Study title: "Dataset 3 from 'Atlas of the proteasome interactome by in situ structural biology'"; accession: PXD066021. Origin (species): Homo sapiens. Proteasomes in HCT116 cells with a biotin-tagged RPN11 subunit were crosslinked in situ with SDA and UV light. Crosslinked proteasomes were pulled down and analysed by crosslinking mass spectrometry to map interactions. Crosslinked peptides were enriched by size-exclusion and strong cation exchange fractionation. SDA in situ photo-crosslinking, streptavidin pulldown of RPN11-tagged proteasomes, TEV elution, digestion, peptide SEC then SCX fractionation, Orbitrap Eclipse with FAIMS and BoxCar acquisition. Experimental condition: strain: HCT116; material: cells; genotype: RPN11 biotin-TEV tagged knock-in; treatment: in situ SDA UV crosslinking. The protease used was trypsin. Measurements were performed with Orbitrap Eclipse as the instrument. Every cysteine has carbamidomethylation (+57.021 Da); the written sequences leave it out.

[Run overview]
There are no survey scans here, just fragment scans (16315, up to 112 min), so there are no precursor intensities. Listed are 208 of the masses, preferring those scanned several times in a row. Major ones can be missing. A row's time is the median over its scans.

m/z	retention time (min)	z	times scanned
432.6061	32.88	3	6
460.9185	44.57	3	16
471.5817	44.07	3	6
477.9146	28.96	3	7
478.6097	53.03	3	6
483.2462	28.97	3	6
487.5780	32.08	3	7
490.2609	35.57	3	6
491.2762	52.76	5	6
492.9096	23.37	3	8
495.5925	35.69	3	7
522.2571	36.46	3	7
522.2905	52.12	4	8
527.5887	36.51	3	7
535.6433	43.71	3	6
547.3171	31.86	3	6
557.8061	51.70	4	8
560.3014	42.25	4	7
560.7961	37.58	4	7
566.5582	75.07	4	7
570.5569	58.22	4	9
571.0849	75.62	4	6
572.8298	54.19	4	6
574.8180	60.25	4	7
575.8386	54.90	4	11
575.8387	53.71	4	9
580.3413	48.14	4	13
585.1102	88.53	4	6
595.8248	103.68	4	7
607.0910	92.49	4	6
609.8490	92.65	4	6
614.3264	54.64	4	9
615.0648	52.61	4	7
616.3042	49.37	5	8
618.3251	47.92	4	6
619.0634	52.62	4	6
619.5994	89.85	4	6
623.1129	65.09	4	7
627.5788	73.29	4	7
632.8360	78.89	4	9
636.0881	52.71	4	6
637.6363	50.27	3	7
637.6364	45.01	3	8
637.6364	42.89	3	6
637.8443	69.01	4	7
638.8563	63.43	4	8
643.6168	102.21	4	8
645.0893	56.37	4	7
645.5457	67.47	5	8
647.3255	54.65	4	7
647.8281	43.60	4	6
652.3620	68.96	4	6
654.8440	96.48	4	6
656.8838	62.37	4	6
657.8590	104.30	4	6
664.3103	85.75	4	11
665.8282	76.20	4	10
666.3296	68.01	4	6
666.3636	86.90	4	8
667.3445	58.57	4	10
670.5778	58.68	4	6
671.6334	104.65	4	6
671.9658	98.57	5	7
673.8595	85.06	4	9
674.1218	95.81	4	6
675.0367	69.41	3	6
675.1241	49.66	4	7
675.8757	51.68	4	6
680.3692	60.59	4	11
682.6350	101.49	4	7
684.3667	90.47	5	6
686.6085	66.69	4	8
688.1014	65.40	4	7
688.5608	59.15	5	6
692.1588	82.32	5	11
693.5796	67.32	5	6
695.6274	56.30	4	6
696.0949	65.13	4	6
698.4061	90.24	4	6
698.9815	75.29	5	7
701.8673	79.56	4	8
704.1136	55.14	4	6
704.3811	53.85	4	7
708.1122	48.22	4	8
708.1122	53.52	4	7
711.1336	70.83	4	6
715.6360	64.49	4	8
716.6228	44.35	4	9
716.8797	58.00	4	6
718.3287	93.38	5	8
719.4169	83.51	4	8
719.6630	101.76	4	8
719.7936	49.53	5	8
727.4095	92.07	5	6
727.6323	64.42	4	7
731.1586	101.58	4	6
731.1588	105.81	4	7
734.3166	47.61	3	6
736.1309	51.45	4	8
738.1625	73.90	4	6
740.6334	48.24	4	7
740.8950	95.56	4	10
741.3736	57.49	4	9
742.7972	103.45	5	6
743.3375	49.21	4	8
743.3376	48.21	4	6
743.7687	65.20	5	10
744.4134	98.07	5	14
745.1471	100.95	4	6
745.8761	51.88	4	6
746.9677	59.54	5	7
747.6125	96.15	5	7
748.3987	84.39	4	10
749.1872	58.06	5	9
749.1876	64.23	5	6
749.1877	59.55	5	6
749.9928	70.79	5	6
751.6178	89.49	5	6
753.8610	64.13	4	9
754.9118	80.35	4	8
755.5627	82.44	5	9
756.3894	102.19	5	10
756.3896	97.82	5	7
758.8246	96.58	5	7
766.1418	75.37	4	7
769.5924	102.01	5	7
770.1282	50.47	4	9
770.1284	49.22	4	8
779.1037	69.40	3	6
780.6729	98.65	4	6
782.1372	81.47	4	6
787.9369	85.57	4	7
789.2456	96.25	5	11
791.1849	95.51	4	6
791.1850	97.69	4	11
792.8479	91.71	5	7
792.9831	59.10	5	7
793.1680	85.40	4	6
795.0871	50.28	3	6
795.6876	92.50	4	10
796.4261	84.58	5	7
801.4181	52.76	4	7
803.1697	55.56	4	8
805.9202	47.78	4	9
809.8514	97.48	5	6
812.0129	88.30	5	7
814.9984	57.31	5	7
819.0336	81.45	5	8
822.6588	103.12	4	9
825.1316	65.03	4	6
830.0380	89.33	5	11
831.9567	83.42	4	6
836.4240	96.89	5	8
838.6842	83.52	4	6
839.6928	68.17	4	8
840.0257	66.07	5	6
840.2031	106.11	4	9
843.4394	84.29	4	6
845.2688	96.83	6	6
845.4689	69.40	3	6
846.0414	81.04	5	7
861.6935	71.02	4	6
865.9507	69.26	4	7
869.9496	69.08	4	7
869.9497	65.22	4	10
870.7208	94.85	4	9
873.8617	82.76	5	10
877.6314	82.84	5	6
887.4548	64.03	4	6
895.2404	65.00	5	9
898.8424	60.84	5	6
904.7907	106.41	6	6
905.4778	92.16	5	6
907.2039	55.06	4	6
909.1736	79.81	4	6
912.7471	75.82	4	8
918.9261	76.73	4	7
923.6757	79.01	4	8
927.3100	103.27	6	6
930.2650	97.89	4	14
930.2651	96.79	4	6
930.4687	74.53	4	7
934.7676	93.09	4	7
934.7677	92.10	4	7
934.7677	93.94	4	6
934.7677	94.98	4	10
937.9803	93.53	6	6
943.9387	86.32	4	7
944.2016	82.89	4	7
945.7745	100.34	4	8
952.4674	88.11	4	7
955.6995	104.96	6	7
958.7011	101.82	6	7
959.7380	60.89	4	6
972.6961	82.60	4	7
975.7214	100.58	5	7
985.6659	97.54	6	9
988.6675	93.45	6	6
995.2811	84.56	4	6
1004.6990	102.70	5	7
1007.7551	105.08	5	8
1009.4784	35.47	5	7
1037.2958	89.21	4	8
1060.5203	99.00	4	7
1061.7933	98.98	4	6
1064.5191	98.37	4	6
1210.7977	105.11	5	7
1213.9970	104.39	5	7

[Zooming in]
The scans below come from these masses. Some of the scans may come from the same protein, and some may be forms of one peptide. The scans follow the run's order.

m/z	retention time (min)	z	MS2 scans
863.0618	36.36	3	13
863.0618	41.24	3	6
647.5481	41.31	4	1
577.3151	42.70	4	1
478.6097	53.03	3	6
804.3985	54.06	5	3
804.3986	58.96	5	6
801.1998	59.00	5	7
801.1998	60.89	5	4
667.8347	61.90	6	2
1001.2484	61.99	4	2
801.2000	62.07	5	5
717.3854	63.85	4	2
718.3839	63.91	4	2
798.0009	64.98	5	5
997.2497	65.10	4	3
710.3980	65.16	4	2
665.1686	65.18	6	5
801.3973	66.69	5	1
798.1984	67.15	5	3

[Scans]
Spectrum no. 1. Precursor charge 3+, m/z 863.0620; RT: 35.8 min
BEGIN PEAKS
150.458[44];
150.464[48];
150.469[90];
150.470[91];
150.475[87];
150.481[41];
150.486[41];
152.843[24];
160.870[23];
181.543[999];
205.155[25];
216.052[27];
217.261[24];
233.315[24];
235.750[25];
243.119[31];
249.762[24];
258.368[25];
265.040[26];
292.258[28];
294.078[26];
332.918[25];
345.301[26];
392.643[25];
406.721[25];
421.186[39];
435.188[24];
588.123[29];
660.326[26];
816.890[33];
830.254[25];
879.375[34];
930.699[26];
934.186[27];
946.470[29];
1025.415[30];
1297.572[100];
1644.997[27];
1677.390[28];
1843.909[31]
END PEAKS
Assignment: PTVTM(+15.99)MQVEEKPDVTYSDVGGCK [0.35]; or PTVTMM(+15.99)QVEEKPDVTYSDVGGCK [0.25]
The site of the modification is ambiguous.
Protein: 26S proteasome regulatory subunit 7 (PSMC2, P35998), if the peptide is right
Labelled peaks (first sequence):
mz,ion
421.186,y4
1297.572,y12

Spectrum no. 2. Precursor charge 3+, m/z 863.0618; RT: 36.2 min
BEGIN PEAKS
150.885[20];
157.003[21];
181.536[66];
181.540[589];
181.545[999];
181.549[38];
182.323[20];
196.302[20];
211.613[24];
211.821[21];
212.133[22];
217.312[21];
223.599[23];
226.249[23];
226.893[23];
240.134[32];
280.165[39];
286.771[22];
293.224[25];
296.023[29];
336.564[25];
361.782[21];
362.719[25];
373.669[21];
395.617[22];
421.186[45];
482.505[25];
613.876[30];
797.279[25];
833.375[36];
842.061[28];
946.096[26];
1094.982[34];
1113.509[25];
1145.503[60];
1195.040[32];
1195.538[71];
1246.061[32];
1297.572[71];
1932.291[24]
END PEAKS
Assignment: PTVTMM(+15.99)QVEEKPDVTYSDVGGCK [0.30]; or PTVTM(+15.99)MQVEEKPDVTYSDVGGCK [0.30]
The site of the modification is ambiguous.
Protein: 26S proteasome regulatory subunit 7 (PSMC2, P35998), if the peptide is right
Labelled peaks (first sequence):
mz,ion
280.165,b3-H2O
421.186,y4
833.375,y15-H2O^2
1094.982,y19^2
1113.509,y20-CH4SO^2
1145.503,y20^2
1195.040,y21^2
1195.538,y21^2 iso1
1297.572,y12

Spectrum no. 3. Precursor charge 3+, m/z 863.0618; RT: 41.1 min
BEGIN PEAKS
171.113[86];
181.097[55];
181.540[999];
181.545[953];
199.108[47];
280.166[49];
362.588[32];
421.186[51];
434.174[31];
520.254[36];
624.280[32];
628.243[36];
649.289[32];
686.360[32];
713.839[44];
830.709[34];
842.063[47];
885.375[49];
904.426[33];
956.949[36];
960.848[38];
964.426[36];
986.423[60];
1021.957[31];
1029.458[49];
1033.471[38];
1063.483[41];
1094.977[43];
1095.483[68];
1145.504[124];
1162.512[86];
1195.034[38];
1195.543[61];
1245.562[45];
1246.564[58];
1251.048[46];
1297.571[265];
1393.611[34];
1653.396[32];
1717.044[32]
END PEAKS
Assignment: PTVTMM(+15.99)QVEEKPDVTYSDVGGCK [0.95]; or PTVTM(+15.99)MQVEEKPDVTYSDVGGCK [0.05]
The site of the modification is ambiguous.
Protein: 26S proteasome regulatory subunit 7 (PSMC2, P35998)
Labelled peaks (first sequence):
mz,ion
171.113,a2
181.097,b2-H2O
199.108,b2
280.166,b3-H2O
421.186,y4
520.254,y5
649.289,y12^2
830.709,y22^3
885.375,y8
904.426,b8
986.423,y9
1029.458,y18^2
1033.471,b9
1094.977,y19^2
1095.483,y19^2 iso1
1145.504,y20^2
1162.512,b10
1195.034,y21^2
1195.543,y21^2 iso1
1245.562,y22^2
1297.571,y12

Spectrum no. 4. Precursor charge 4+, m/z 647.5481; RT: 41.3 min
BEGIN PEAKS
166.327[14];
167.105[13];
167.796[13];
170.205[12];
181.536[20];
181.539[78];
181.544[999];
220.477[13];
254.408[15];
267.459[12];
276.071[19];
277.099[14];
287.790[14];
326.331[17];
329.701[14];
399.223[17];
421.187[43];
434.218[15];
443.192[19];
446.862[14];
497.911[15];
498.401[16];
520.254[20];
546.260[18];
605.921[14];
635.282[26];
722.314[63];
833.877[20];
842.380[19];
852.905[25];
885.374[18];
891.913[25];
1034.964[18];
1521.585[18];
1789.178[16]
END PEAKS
The same neutral mass as scan 3, in a different charge state and at about the same time. A modification may sit on another residue here, which would move the fragments between the two sites. Shared peaks include scan 3's y4, y5 and y8.
Assignment: PTVTM(+15.99)MQVEEKPDVTYSDVGGCK [0.85]; or PTVTMM(+15.99)QVEEKPDVTYSDVGGCK [0.05]
The site of the modification is ambiguous.
Protein: 26S proteasome regulatory subunit 7 (PSMC2, P35998)
Labelled peaks (first sequence):
mz,ion
399.223,b4
421.187,y4
443.192,y8^2
520.254,y5
546.260,b5
635.282,y6
722.314,y7
842.380,y15^2
885.374,y8
891.913,y16^2

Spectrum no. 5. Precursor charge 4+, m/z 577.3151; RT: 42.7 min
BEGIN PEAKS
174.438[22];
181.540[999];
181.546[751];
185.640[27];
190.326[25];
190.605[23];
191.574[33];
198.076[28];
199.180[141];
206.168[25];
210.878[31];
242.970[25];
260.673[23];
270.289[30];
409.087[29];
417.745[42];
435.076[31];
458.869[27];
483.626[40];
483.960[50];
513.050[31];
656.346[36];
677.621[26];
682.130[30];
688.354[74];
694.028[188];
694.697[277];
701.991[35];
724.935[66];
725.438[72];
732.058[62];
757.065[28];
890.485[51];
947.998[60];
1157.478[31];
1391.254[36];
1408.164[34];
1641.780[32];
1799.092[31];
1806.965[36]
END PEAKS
Assignment: IINADSEDPKYIINVKQFAK [0.90]
Protein: 26S proteasome regulatory subunit 7 (PSMC2, P35998)
Labelled peaks:
mz,ion
199.180,a2
417.745,y7^2
483.626,y12^3
483.960,y12^3 iso1
694.028,y18^3
724.935,y12^2
725.438,y12^2 iso1
890.485,y15^2
947.998,y16^2

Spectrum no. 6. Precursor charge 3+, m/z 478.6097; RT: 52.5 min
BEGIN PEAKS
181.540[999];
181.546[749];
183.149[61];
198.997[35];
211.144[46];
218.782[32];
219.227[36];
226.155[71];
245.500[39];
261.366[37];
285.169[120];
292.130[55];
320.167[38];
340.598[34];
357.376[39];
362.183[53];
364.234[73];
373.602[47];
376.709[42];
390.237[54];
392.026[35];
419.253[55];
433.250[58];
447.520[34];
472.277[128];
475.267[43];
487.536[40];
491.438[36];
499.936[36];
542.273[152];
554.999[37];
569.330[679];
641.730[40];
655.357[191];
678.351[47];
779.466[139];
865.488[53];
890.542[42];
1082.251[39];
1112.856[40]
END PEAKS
Assignment: YQIHIPLPPKID [0.99]
Protein: 26S proteasome regulatory subunit 7 (PSMC2, P35998)
Labelled peaks:
mz,ion
285.169,y5^2
292.130,b2
364.234,int IHI
376.709,b6^2
390.237,y7^2
433.250,b7^2
472.277,y4
542.273,b4
569.330,y5
655.357,b5
779.466,y7
865.488,b7

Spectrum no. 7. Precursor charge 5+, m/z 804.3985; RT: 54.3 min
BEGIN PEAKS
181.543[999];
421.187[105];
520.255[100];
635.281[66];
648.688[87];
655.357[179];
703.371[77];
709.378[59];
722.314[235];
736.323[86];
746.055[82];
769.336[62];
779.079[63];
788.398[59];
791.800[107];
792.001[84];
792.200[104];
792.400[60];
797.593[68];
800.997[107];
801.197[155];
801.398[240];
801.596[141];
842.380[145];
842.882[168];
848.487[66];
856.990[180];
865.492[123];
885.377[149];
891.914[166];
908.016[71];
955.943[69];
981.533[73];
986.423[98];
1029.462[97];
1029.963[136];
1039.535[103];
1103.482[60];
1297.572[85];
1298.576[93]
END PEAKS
Relative to scan 3, this peptide measures about 1430.79 Da heavier. Shared peaks include that scan's y4, y5, y8, y9, y12 and y18^2.
Assignment: YQIHIPLPPKIDPTVTM(+15.99)M(+15.99)QVEEKPDVTYSDVGGCK [0.90]
Protein: 26S proteasome regulatory subunit 7 (PSMC2, P35998)
Labelled peaks:
mz,ion
421.187,y4
520.255,y5
635.281,y6
655.357,b5
703.371,b18^3
722.314,y7
746.055,b19^3
769.336,y20^3
779.079,b20^3
800.997,precursor-NH3^5
801.197,precursor-NH3^5 iso1
801.398,precursor-NH3^5 iso2
801.596,precursor-NH3^5 iso3
842.380,y15^2
842.882,y15^2 iso1
856.990,b15^2
865.492,b7
885.377,y8
891.914,y16^2
955.943,y17^2
986.423,y9
1029.462,y18^2
1029.963,y18^2 iso1
1297.572,y12
1298.576,y12 iso1

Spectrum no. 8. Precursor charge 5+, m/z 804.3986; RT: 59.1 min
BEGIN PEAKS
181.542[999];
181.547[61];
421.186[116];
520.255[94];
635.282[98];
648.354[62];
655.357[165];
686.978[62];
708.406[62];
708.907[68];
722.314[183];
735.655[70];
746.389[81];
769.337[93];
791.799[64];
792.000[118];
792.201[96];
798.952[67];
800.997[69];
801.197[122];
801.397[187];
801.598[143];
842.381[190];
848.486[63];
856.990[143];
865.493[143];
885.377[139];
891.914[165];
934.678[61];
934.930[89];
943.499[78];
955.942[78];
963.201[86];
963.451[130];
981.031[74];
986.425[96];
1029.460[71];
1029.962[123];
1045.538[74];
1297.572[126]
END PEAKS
Same precursor as scan 7, but 5 min later. The peaks in common include scan 7's y8, y9, y12, y15^2, y16^2, y17^2, y18^2 and y20^3.
Assignment: YQIHIPLPPKIDPTVTM(+15.99)M(+15.99)QVEEKPDVTYSDVGGCK [0.90]
Protein: 26S proteasome regulatory subunit 7 (PSMC2, P35998)
Labelled peaks:
mz,ion
421.186,y4
520.255,y5
635.282,y6
655.357,b5
708.406,b12^2
708.907,b12^2 iso1
722.314,y7
735.655,y19^3
769.337,y20^3
800.997,precursor-NH3^5
801.197,precursor-NH3^5 iso1
801.397,precursor-NH3^5 iso2
801.598,precursor-NH3^5 iso3
842.381,y15^2
856.990,b15^2
865.493,b7
885.377,y8
891.914,y16^2
955.942,y17^2
981.031,b17^2
986.425,y9
1029.460,y18^2
1029.962,y18^2 iso1
1045.538,b18-H2O^2
1297.572,y12

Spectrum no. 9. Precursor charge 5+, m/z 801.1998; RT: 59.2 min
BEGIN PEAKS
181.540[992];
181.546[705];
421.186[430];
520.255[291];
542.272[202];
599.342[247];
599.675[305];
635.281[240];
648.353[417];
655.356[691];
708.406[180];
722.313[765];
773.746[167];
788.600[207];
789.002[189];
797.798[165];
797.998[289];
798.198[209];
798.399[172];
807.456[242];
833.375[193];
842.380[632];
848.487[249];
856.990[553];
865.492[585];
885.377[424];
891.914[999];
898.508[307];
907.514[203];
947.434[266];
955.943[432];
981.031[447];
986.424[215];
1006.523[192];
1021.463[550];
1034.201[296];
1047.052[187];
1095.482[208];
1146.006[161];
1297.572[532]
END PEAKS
Compared with scan 7, the neutral mass is about 15.99 Da lighter. The peaks in common include that scan's y6, y7, y8, y9, y12, y15^2, y16^2 and y17^2. Shifted by that mass, divided by the ion's charge: that scan's b20^3 to 773.746, y18^2 to 1021.463.
Assignment: YQIHIPLPPKIDPTVTM(+15.99)MQVEEKPDVTYSDVGGCK [0.98]
Protein: 26S proteasome regulatory subunit 7 (PSMC2, P35998)
Labelled peaks:
mz,ion
421.186,y4
520.255,y5
542.272,b4
635.281,y6
655.356,b5
708.406,b12^2
722.313,y7
773.746,b20^3
797.798,precursor-NH3^5
797.998,precursor-NH3^5 iso1
798.198,precursor-NH3^5 iso2
798.399,precursor-NH3^5 iso3
807.456,b14^2
833.375,y15-H2O^2
842.380,y15^2
856.990,b15^2
865.492,b7
885.377,y8
891.914,y16^2
898.508,b16-H2O^2
907.514,b16^2
947.434,y17-NH3^2
955.943,y17^2
981.031,b17^2
986.424,y9
1021.463,y18^2
1297.572,y12

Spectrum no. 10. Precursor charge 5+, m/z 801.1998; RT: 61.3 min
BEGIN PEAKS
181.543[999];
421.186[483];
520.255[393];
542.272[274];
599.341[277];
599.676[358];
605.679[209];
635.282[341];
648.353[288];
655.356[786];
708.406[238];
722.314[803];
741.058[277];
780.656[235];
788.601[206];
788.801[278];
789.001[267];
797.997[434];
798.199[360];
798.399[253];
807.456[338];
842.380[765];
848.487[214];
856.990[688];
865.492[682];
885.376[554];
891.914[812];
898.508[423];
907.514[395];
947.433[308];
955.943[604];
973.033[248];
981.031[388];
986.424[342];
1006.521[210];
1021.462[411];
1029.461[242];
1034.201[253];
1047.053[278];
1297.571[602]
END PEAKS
The same precursor as scan 9, but 2 min later. Shared peaks include that scan's y7, y8, y9, y12, y15^2, y16^2, y17^2 and y18^2.
Assignment: YQIHIPLPPKIDPTVTM(+15.99)MQVEEKPDVTYSDVGGCK [0.60]; or YQIHIPLPPKIDPTVTMM(+15.99)QVEEKPDVTYSDVGGCK [0.35]
The site of the modification is ambiguous.
Protein: 26S proteasome regulatory subunit 7 (PSMC2, P35998)
Labelled peaks (first sequence):
mz,ion
421.186,y4
520.255,y5
542.272,b4
635.282,y6
655.356,b5
708.406,b12^2
722.314,y7
807.456,b14^2
842.380,y15^2
856.990,b15^2
865.492,b7
885.376,y8
891.914,y16^2
898.508,b16-H2O^2
907.514,b16^2
947.433,y17-NH3^2
955.943,y17^2
981.031,b17^2
986.424,y9
1021.462,y18^2
1297.571,y12

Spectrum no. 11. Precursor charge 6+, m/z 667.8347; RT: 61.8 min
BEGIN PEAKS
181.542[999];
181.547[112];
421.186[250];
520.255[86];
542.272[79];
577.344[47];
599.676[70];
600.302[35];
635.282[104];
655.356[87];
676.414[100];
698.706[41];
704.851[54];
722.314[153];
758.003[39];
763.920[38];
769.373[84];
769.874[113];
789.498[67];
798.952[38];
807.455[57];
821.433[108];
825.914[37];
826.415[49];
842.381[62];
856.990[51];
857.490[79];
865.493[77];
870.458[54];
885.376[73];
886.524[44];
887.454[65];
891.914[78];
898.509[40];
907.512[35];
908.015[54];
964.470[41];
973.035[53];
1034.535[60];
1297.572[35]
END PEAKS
Same neutral mass as scan 9, in a different charge state, but 3 min later. A modification may sit on another residue here, which would move the fragments between the two sites. Recurring here: that scan's y4, y5, y6, y7, y8, y12, y15^2 and y16^2.
Assignment: YQIHIPLPPKIDPTVTMM(+15.99)QVEEKPDVTYSDVGGCK [0.75]; or YQIHIPLPPKIDPTVTM(+15.99)MQVEEKPDVTYSDVGGCK [0.15]
The site of the modification is ambiguous.
Protein: 26S proteasome regulatory subunit 7 (PSMC2, P35998)
Labelled peaks (first sequence):
mz,ion
421.186,y4
520.255,y5
542.272,b4
635.282,y6
655.356,b5
722.314,y7
807.455,b14^2
842.381,y15^2
856.990,b15^2
857.490,b15^2 iso1
865.493,b7
885.376,y8
891.914,y16^2
898.509,b16-H2O^2
907.512,b16^2
908.015,b16^2 iso1
973.035,b17^2
1297.572,y12

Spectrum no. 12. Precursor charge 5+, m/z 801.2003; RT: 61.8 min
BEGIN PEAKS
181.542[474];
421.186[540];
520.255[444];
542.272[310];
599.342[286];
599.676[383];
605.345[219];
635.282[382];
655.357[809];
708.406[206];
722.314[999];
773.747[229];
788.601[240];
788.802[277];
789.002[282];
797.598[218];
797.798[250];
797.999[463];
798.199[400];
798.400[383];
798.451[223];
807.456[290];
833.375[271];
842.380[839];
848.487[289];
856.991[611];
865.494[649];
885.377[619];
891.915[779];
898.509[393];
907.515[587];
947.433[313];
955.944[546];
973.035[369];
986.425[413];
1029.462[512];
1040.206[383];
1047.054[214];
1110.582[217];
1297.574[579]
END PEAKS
Same precursor as scan 9, but 3 min later. A modification may sit on another residue here, which would move the fragments between the two sites. Shared peaks include scan 9's y6, y7, y8, y9, y12, y15^2, y16^2 and y17^2.
Assignment: YQIHIPLPPKIDPTVTMM(+15.99)QVEEKPDVTYSDVGGCK [0.98]
Protein: 26S proteasome regulatory subunit 7 (PSMC2, P35998)
Labelled peaks:
mz,ion
421.186,y4
520.255,y5
542.272,b4
605.345,b16^3
635.282,y6
655.357,b5
708.406,b12^2
722.314,y7
773.747,b20^3
797.598,precursor-H2O^5
797.798,precursor-NH3^5
797.999,precursor-NH3^5 iso1
798.199,precursor-NH3^5 iso2
798.400,precursor-NH3^5 iso3
798.451,b14-H2O^2
807.456,b14^2
833.375,y15-H2O^2
842.380,y15^2
856.991,b15^2
865.494,b7
885.377,y8
891.915,y16^2
898.509,b16-H2O^2
907.515,b16^2
947.433,y17-NH3^2
955.944,y17^2
973.035,b17^2
986.425,y9
1029.462,y18^2
1110.582,b19^2
1297.574,y12

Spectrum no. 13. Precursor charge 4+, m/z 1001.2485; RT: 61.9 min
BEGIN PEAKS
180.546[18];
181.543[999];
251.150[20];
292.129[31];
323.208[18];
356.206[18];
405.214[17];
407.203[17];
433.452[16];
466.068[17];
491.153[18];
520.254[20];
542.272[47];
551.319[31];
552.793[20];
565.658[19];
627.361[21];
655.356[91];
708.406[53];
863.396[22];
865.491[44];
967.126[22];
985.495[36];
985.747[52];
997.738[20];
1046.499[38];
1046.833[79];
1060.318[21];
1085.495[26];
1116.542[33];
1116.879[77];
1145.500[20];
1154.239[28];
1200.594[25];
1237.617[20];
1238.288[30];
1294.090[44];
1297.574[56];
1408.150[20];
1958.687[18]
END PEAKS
Assignment: YQIHIPLPPKIDPTVTMM(+15.99)QVEEKPDVTYSDVGGCK [0.45]; or YQIHIPLPPKIDPTVTM(+15.99)MQVEEKPDVTYSDVGGCK [0.45]
The site of the modification is ambiguous.
Protein: 26S proteasome regulatory subunit 7 (PSMC2, P35998)
Labelled peaks (first sequence):
mz,ion
292.129,b2
323.208,int PPK
405.214,b3
520.254,y5
542.272,b4
551.319,int PPKID
627.361,a5
655.356,b5
708.406,b12^2
865.491,b7
1046.499,y28^3
1046.833,y28^3 iso1
1085.495,y10
1116.542,y30^3
1116.879,y30^3 iso1
1145.500,y20^2
1154.239,y31^3
1237.617,y33^3
1294.090,y23^2
1297.574,y12
1408.150,y25^2

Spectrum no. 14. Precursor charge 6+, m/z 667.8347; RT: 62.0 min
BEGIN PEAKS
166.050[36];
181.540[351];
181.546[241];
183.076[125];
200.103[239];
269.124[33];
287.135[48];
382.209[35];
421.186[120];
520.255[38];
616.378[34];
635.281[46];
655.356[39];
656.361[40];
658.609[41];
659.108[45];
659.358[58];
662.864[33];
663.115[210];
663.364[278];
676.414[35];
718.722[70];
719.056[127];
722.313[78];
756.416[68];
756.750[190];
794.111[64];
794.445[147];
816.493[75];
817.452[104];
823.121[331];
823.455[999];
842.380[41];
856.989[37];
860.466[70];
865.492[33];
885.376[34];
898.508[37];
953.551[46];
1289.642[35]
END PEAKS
Assignment: YQIHIPLPPKIDPTVTMM(+15.99)QVEEKPDVTYSDVGGCK [0.45]; or YQIHIPLPPKIDPTVTM(+15.99)MQVEEKPDVTYSDVGGCK [0.45]
The site of the modification is ambiguous.
Protein: 26S proteasome regulatory subunit 7 (PSMC2, P35998)
Labelled peaks (first sequence):
mz,ion
421.186,y4
520.255,y5
635.281,y6
655.356,b5
722.313,y7
842.380,y15^2
856.989,b15^2
865.492,b7
885.376,y8
898.508,b16-H2O^2

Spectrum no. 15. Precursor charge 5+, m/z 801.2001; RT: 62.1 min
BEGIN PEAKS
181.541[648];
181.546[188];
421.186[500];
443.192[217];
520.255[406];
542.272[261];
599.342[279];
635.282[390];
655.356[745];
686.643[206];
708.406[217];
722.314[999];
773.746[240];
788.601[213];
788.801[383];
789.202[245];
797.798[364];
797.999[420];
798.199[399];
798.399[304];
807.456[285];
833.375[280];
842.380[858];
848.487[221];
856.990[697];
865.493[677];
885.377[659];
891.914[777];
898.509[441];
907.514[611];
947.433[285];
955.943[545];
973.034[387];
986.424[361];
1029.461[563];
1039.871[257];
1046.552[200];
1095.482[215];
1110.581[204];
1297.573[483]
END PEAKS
Same precursor as scan 12 and at about the same time. Shared peaks include scan 12's y7, y8, y9, y12, y15^2, y16^2, y17^2 and y18^2.
Assignment: YQIHIPLPPKIDPTVTMM(+15.99)QVEEKPDVTYSDVGGCK [0.98]
Protein: 26S proteasome regulatory subunit 7 (PSMC2, P35998)
Labelled peaks:
mz,ion
421.186,y4
443.192,y8^2
520.255,y5
542.272,b4
635.282,y6
655.356,b5
686.643,y18^3
708.406,b12^2
722.314,y7
773.746,b20^3
797.798,precursor-NH3^5
797.999,precursor-NH3^5 iso1
798.199,precursor-NH3^5 iso2
798.399,precursor-NH3^5 iso3
807.456,b14^2
833.375,y15-H2O^2
842.380,y15^2
856.990,b15^2
865.493,b7
885.377,y8
891.914,y16^2
898.509,b16-H2O^2
907.514,b16^2
947.433,y17-NH3^2
955.943,y17^2
973.034,b17^2
986.424,y9
1029.461,y18^2
1039.871,b27^3
1046.552,b18^2
1110.581,b19^2
1297.573,y12

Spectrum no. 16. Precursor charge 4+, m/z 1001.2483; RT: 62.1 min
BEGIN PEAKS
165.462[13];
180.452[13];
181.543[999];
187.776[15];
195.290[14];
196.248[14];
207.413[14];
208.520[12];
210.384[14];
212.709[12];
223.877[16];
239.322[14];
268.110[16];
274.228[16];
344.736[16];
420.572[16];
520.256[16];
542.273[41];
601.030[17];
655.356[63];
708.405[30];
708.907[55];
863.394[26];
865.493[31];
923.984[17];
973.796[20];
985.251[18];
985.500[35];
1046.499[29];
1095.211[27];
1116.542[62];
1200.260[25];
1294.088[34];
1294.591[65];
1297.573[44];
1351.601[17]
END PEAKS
Assignment: YQIHIPLPPKIDPTVTM(+15.99)MQVEEKPDVTYSDVGGCK [0.30]; or YQIHIPLPPKIDPTVTMM(+15.99)QVEEKPDVTYSDVGGCK [0.30]
The site of the modification is ambiguous.
Protein: 26S proteasome regulatory subunit 7 (PSMC2, P35998), if the peptide is right
Labelled peaks (first sequence):
mz,ion
520.256,y5
542.273,b4
655.356,b5
708.405,b12^2
865.493,b7
985.251,precursor-CH4SO^4
985.500,precursor-CH4SO^4 iso1
1046.499,y28^3
1116.542,y30^3
1294.088,y23^2
1294.591,y23^2 iso1
1297.573,y12
1351.601,y24^2

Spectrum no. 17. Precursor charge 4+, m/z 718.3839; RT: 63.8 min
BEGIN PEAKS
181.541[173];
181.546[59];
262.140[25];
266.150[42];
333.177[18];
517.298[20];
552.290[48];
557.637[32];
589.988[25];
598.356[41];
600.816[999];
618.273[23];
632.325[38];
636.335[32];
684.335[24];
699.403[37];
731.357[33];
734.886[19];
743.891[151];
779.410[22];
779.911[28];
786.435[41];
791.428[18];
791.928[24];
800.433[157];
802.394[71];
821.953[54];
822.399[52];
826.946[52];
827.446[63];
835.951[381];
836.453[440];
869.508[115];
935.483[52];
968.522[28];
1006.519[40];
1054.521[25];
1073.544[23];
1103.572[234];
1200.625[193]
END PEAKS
Assignment: KINELTGIKESDTGLAPPALW(+3.99)DLAADK [0.90]
Protein: 26S proteasome regulatory subunit 7 (PSMC2, P35998)
Labelled peaks:
mz,ion
262.140,y2
266.150,int APP
333.177,y3
517.298,y5
552.290,y10^2
557.637,b16^3
589.988,b17^3
598.356,b5
600.816,y11^2
632.325,y6
636.335,y12^2
684.335,int PPALW(+3.99)D
699.403,b6
734.886,b14-H2O^2
743.891,b14^2
791.428,b15-H2O^2
791.928,b15-H2O^2 iso1
800.433,b15^2
822.399,y7
826.946,b16-H2O^2
827.446,b16-H2O^2 iso1
835.951,b16^2
836.453,b16^2 iso1
869.508,b8
935.483,y8
968.522,b19^2
1006.519,y9
1103.572,y10
1200.625,y11

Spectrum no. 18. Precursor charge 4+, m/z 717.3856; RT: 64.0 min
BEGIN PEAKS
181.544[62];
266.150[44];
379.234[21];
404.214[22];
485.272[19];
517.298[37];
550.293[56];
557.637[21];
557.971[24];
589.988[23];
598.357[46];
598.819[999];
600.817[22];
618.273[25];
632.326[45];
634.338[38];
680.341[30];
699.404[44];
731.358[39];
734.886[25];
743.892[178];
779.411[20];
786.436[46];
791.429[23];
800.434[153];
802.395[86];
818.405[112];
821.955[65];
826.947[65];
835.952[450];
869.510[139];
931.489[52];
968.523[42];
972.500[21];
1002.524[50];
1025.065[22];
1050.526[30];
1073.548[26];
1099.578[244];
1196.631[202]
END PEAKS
Compared with scan 17, this peptide measures about 3.99 Da lighter. Recurring here: that scan's b14^2, b15^2, b16^2, b16^3, b17^3, b19^2, y5 and y6. Moved by the same mass, divided by the ion's charge: scan 17's y7 to 818.405, y8 to 931.489, y9 to 1002.524, y10 to 1099.578, y10^2 to 550.293.
Assignment: KINELTGIKESDTGLAPPALWDLAADK [0.99]
Protein: 26S proteasome regulatory subunit 7 (PSMC2, P35998)
Labelled peaks:
mz,ion
266.150,int APP
379.234,int LAPP
404.214,y4
485.272,b4
517.298,y5
550.293,y10^2
557.637,b16^3
557.971,b16^3 iso1
589.988,b17^3
598.357,b5
598.819,y11^2
632.326,y6
634.338,y12^2
680.341,int PPALWD
699.404,b6
734.886,b14-H2O^2
743.892,b14^2
791.429,b15-H2O^2
800.434,b15^2
818.405,y7
826.947,b16-H2O^2
835.952,b16^2
869.510,b8
931.489,y8
968.523,b19^2
1002.524,y9
1025.065,b20^2
1099.578,y10
1196.631,y11

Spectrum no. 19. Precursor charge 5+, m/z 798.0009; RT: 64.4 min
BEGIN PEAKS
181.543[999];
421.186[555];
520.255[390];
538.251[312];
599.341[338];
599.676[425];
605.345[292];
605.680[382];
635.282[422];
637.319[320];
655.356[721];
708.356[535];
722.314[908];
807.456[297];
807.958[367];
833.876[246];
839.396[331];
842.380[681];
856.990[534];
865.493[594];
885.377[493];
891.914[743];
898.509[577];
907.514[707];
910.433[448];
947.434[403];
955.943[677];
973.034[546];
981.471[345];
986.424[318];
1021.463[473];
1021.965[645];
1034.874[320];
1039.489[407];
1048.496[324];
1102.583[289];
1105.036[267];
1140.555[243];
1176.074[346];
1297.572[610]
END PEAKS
Relative to scan 9, this peptide measures about 15.99 Da lighter. The peaks in common include scan 9's y7, y8, y9, y12, y15^2, y16^2, y17^2 and y18^2. Shifted by that mass, divided by the ion's charge: that scan's b17^2 to 973.034.
Assignment: YQIHIPLPPKIDPTVTMMQVEEKPDVTYSDVGGCK [0.90]
Protein: 26S proteasome regulatory subunit 7 (PSMC2, P35998)
Labelled peaks:
mz,ion
421.186,y4
520.255,y5
605.345,b16^3
605.680,b16^3 iso1
635.282,y6
655.356,b5
722.314,y7
807.456,b14^2
807.958,b14^2 iso1
842.380,y15^2
856.990,b15^2
865.493,b7
885.377,y8
891.914,y16^2
898.509,b16-H2O^2
907.514,b16^2
947.434,y17-NH3^2
955.943,y17^2
973.034,b17^2
986.424,y9
1021.463,y18^2
1021.965,y18^2 iso1
1102.583,b19^2
1297.572,y12

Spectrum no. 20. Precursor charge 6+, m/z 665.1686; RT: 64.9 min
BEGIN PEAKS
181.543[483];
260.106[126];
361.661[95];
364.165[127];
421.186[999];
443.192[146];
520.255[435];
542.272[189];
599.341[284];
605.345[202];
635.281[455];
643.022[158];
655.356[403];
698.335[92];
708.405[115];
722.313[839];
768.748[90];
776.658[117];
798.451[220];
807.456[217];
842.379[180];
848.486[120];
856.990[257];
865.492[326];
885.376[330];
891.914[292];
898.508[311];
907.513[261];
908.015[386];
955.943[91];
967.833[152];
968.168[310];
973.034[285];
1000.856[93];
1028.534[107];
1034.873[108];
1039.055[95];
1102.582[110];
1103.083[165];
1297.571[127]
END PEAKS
Same neutral mass as scan 19, in a different charge state and at about the same time. Recurring here: scan 19's y5, y6, y7, y8, y12, y15^2, y16^2 and y17^2.
Assignment: YQIHIPLPPKIDPTVTMMQVEEKPDVTYSDVGGCK [0.99]
Protein: 26S proteasome regulatory subunit 7 (PSMC2, P35998)
Labelled peaks:
mz,ion
260.106,int MQ
361.661,y7^2
364.165,y3
421.186,y4
443.192,y8^2
520.255,y5
542.272,b4
605.345,b16^3
635.281,y6
655.356,b5
708.405,b12^2
722.313,y7
798.451,b14-H2O^2
807.456,b14^2
842.379,y15^2
856.990,b15^2
865.492,b7
885.376,y8
891.914,y16^2
898.508,b16-H2O^2
907.513,b16^2
908.015,b16^2 iso1
955.943,y17^2
967.833,b25^3
968.168,b25^3 iso1
973.034,b17^2
1000.856,b26^3
1102.582,b19^2
1103.083,b19^2 iso1
1297.571,y12

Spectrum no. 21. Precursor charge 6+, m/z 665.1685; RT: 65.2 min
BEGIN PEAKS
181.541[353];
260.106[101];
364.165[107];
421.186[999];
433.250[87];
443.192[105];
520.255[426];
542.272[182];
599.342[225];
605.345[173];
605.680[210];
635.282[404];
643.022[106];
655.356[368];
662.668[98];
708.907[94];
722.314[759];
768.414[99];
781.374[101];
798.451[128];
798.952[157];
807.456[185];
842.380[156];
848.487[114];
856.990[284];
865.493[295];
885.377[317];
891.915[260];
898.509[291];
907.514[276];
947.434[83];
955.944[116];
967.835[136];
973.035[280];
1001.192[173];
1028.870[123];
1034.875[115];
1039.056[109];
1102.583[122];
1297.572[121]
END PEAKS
Same precursor as scan 20 and at about the same time. The peaks in common include that scan's y6, y7, y8, y8^2, y12, y15^2, y16^2 and y17^2.
Assignment: YQIHIPLPPKIDPTVTMMQVEEKPDVTYSDVGGCK [0.99]
Protein: 26S proteasome regulatory subunit 7 (PSMC2, P35998)
Labelled peaks:
mz,ion
260.106,int MQ
364.165,y3
421.186,y4
433.250,b7^2
443.192,y8^2
520.255,y5
542.272,b4
605.345,b16^3
605.680,b16^3 iso1
635.282,y6
655.356,b5
722.314,y7
768.414,b20^3
798.451,b14-H2O^2
798.952,b14-H2O^2 iso1
807.456,b14^2
842.380,y15^2
856.990,b15^2
865.493,b7
885.377,y8
891.915,y16^2
898.509,b16-H2O^2
907.514,b16^2
947.434,y17-NH3^2
955.944,y17^2
967.835,b25^3
973.035,b17^2
1102.583,b19^2
1297.572,y12

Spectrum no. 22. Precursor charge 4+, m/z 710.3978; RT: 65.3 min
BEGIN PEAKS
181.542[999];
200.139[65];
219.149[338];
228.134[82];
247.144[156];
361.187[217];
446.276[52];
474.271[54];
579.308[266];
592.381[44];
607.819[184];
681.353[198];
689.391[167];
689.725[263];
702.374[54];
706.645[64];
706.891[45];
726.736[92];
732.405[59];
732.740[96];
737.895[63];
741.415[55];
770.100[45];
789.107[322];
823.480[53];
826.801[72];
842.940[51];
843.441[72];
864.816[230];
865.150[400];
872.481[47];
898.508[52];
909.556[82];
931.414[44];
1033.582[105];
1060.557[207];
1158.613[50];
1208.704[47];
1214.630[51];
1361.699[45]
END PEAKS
Assignment: FVNLGIEPPKGVLLFGPPGTGKTLCAR [0.99]
Protein: 26S proteasome regulatory subunit 7 (PSMC2, P35998)
Labelled peaks:
mz,ion
200.139,int NL-CO
219.149,a2
228.134,int NL
247.144,b2
361.187,b3
446.276,a4
474.271,b4
579.308,y11^2
592.381,int PPKGVL
607.819,y12^2
681.353,y13^2
689.391,y20^3
689.725,y20^3 iso1
732.405,y21^3
732.740,y21^3 iso1
737.895,y14^2
770.100,y22^3
789.107,y23^3
826.801,y24^3
864.816,y25^3
865.150,b25^3
872.481,y17^2
1033.582,y20^2
1060.557,y10
1214.630,y12
1361.699,y13

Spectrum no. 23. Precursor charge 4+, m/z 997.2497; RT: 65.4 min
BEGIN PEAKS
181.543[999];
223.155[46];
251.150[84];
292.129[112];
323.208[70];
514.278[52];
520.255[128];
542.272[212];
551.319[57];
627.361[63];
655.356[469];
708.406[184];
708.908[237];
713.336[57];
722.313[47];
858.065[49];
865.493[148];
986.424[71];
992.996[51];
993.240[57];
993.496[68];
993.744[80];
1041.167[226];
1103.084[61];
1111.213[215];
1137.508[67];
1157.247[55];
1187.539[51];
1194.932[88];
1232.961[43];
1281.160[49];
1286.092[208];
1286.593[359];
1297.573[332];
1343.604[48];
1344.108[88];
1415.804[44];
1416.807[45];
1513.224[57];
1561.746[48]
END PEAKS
The same neutral mass as scan 19, in a different charge state. Shared peaks include scan 19's b5, b7, y5, y7, y9 and y12.
Assignment: YQIHIPLPPKIDPTVTMMQVEEKPDVTYSDVGGCK [0.90]
Protein: 26S proteasome regulatory subunit 7 (PSMC2, P35998)
Labelled peaks:
mz,ion
223.155,int IH-CO
251.150,int IH
292.129,b2
323.208,int PPK
514.278,a4
520.255,y5
542.272,b4
551.319,int PPKID
627.361,a5
655.356,b5
708.406,b12^2
708.908,b12^2 iso1
713.336,y13^2
722.313,y7
865.493,b7
986.424,y9
992.996,precursor-NH3^4
993.240,precursor-NH3^4 iso1
993.496,precursor-NH3^4 iso2
993.744,precursor-NH3^4 iso3
1041.167,y28^3
1111.213,y30^3
1137.508,y20^2
1281.160,b22^2
1286.092,y23^2
1286.593,y23^2 iso1
1297.573,y12
1343.604,y24^2
1344.108,y24^2 iso1
1415.804,b12
1416.807,b12 iso1

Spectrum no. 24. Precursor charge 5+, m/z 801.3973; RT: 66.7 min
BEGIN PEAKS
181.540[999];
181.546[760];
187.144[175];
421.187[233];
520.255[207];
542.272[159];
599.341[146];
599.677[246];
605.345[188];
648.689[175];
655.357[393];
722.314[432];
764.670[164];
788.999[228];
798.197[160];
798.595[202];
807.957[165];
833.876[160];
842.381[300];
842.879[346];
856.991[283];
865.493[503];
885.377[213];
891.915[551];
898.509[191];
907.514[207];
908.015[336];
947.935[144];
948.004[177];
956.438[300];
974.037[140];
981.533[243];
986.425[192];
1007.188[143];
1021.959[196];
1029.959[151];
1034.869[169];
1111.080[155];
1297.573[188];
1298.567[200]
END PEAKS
Against scan 12, the neutral mass is about 0.99 Da heavier. The peaks in common include scan 12's y4, y5, y7, y8, y9, y12, y15^2 and y16^2. Moved by the same mass, divided by the ion's charge: that scan's b19^2 to 1111.080, y17^2 to 956.438.
Assignment: YQIHIPLPPKIDPTVTM(+15.99)MQ(+0.98)VEEKPDVTYSDVGGCK [0.55]; or YQIHIPLPPKIDPTVTMM(+15.99)Q(+0.98)VEEKPDVTYSDVGGCK [0.35]
The site of the modification is ambiguous.
Protein: 26S proteasome regulatory subunit 7 (PSMC2, P35998)
Labelled peaks (first sequence):
mz,ion
421.187,y4
520.255,y5
542.272,b4
605.345,b16^3
655.357,b5
722.314,y7
842.381,y15^2
842.879,y15^2 iso1
856.991,b15^2
865.493,b7
885.377,y8
891.915,y16^2
898.509,b16-H2O^2
907.514,b16^2
908.015,b16^2 iso1
956.438,y17^2
986.425,y9
1021.959,y18^2
1111.080,b19^2
1297.573,y12
1298.567,y12 iso1

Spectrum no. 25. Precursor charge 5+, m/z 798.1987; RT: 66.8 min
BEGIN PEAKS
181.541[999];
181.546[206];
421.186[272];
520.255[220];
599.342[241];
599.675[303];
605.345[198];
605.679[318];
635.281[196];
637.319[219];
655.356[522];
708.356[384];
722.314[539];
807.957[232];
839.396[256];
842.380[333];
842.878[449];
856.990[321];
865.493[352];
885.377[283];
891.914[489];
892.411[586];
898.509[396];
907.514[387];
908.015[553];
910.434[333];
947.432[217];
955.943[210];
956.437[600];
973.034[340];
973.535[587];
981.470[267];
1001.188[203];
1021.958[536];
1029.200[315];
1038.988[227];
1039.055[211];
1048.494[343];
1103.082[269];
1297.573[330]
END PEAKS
Compared with scan 23, this peptide measures about 0.99 Da heavier. Recurring here: scan 23's b5, b7, y5, y7 and y12.
Assignment: YQIHIPLPPKIDPTVTMMQ(+0.98)VEEKPDVTYSDVGGCK [0.85]
Protein: 26S proteasome regulatory subunit 7 (PSMC2, P35998)
Labelled peaks:
mz,ion
421.186,y4
520.255,y5
605.345,b16^3
605.679,b16^3 iso1
635.281,y6
655.356,b5
722.314,y7
842.380,y15^2
842.878,y15^2 iso1
856.990,b15^2
865.493,b7
885.377,y8
891.914,y16^2
892.411,y16^2 iso1
898.509,b16-H2O^2
907.514,b16^2
908.015,b16^2 iso1
947.432,y17-H2O^2
956.437,y17^2
973.034,b17^2
973.535,b17^2 iso1
1001.188,b26^3
1021.958,y18^2
1103.082,b19^2
1297.573,y12

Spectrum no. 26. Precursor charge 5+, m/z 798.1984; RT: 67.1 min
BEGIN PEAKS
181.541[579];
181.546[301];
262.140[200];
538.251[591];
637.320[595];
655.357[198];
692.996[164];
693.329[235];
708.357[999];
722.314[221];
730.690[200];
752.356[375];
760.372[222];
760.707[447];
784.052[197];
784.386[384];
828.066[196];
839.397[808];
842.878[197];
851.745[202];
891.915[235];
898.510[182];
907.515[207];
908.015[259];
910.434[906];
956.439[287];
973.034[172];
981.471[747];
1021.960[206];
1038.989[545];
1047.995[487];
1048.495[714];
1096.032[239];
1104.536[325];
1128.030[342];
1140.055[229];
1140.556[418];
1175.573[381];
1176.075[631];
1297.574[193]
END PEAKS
Same precursor as scan 25 and at about the same time. Shared peaks include that scan's b5, b16^2, b17^2, y7, y12, y16^2, y17^2 and y18^2.
Assignment: YQIHIPLPPKIDPTVTMMQ(+0.98)VEEKPDVTYSDVGGCK [0.55]
Protein: 26S proteasome regulatory subunit 7 (PSMC2, P35998), if the peptide is right
Labelled peaks:
mz,ion
655.357,b5
722.314,y7
891.915,y16^2
898.510,b16-H2O^2
907.515,b16^2
908.015,b16^2 iso1
956.439,y17^2
973.034,b17^2
1021.960,y18^2
1297.574,y12

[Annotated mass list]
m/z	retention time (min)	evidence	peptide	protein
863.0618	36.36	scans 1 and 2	PTVTM(+15.99)MQVEEKPDVTYSDVGGCK (only a guess)	PSMC2, if the peptide is right
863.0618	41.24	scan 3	PTVTMM(+15.99)QVEEKPDVTYSDVGGCK (site uncertain)	PSMC2
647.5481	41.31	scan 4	PTVTM(+15.99)MQVEEKPDVTYSDVGGCK (site uncertain)	PSMC2
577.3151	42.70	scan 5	IINADSEDPKYIINVKQFAK	PSMC2
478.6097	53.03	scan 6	YQIHIPLPPKID	PSMC2
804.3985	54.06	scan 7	YQIHIPLPPKIDPTVTM(+15.99)M(+15.99)QVEEKPDVTYSDVGGCK	PSMC2
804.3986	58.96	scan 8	YQIHIPLPPKIDPTVTM(+15.99)M(+15.99)QVEEKPDVTYSDVGGCK	PSMC2
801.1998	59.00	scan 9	YQIHIPLPPKIDPTVTM(+15.99)MQVEEKPDVTYSDVGGCK	PSMC2
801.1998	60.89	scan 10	YQIHIPLPPKIDPTVTM(+15.99)MQVEEKPDVTYSDVGGCK (site uncertain)	PSMC2
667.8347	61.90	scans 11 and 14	YQIHIPLPPKIDPTVTMM(+15.99)QVEEKPDVTYSDVGGCK (site uncertain)	PSMC2
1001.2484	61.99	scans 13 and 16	YQIHIPLPPKIDPTVTMM(+15.99)QVEEKPDVTYSDVGGCK (site uncertain)	PSMC2
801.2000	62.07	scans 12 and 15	YQIHIPLPPKIDPTVTMM(+15.99)QVEEKPDVTYSDVGGCK	PSMC2
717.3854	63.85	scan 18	KINELTGIKESDTGLAPPALWDLAADK	PSMC2
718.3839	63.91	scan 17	KINELTGIKESDTGLAPPALW(+3.99)DLAADK	PSMC2
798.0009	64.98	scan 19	YQIHIPLPPKIDPTVTMMQVEEKPDVTYSDVGGCK	PSMC2
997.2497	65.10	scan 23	YQIHIPLPPKIDPTVTMMQVEEKPDVTYSDVGGCK	PSMC2
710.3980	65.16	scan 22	FVNLGIEPPKGVLLFGPPGTGKTLCAR	PSMC2
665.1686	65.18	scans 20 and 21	YQIHIPLPPKIDPTVTMMQVEEKPDVTYSDVGGCK	PSMC2
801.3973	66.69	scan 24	YQIHIPLPPKIDPTVTM(+15.99)MQ(+0.98)VEEKPDVTYSDVGGCK (site uncertain)	PSMC2
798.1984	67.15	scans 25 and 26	YQIHIPLPPKIDPTVTMMQ(+0.98)VEEKPDVTYSDVGGCK	PSMC2

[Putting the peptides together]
- Scans 3, 4, 5, 6, 7, 8, 9, 10, 11, 12, 13, 14, 15, 17, 18, 19, 20, 21, 22, 23, 24 and 25: 6 peptides of 26S proteasome regulatory subunit 7 (PSMC2, P35998). These scans cover residues 58-84, 101-120, 147-181 and 201-227 of its 433 residues. Scans 1, 2, 16 and 26 may belong here too.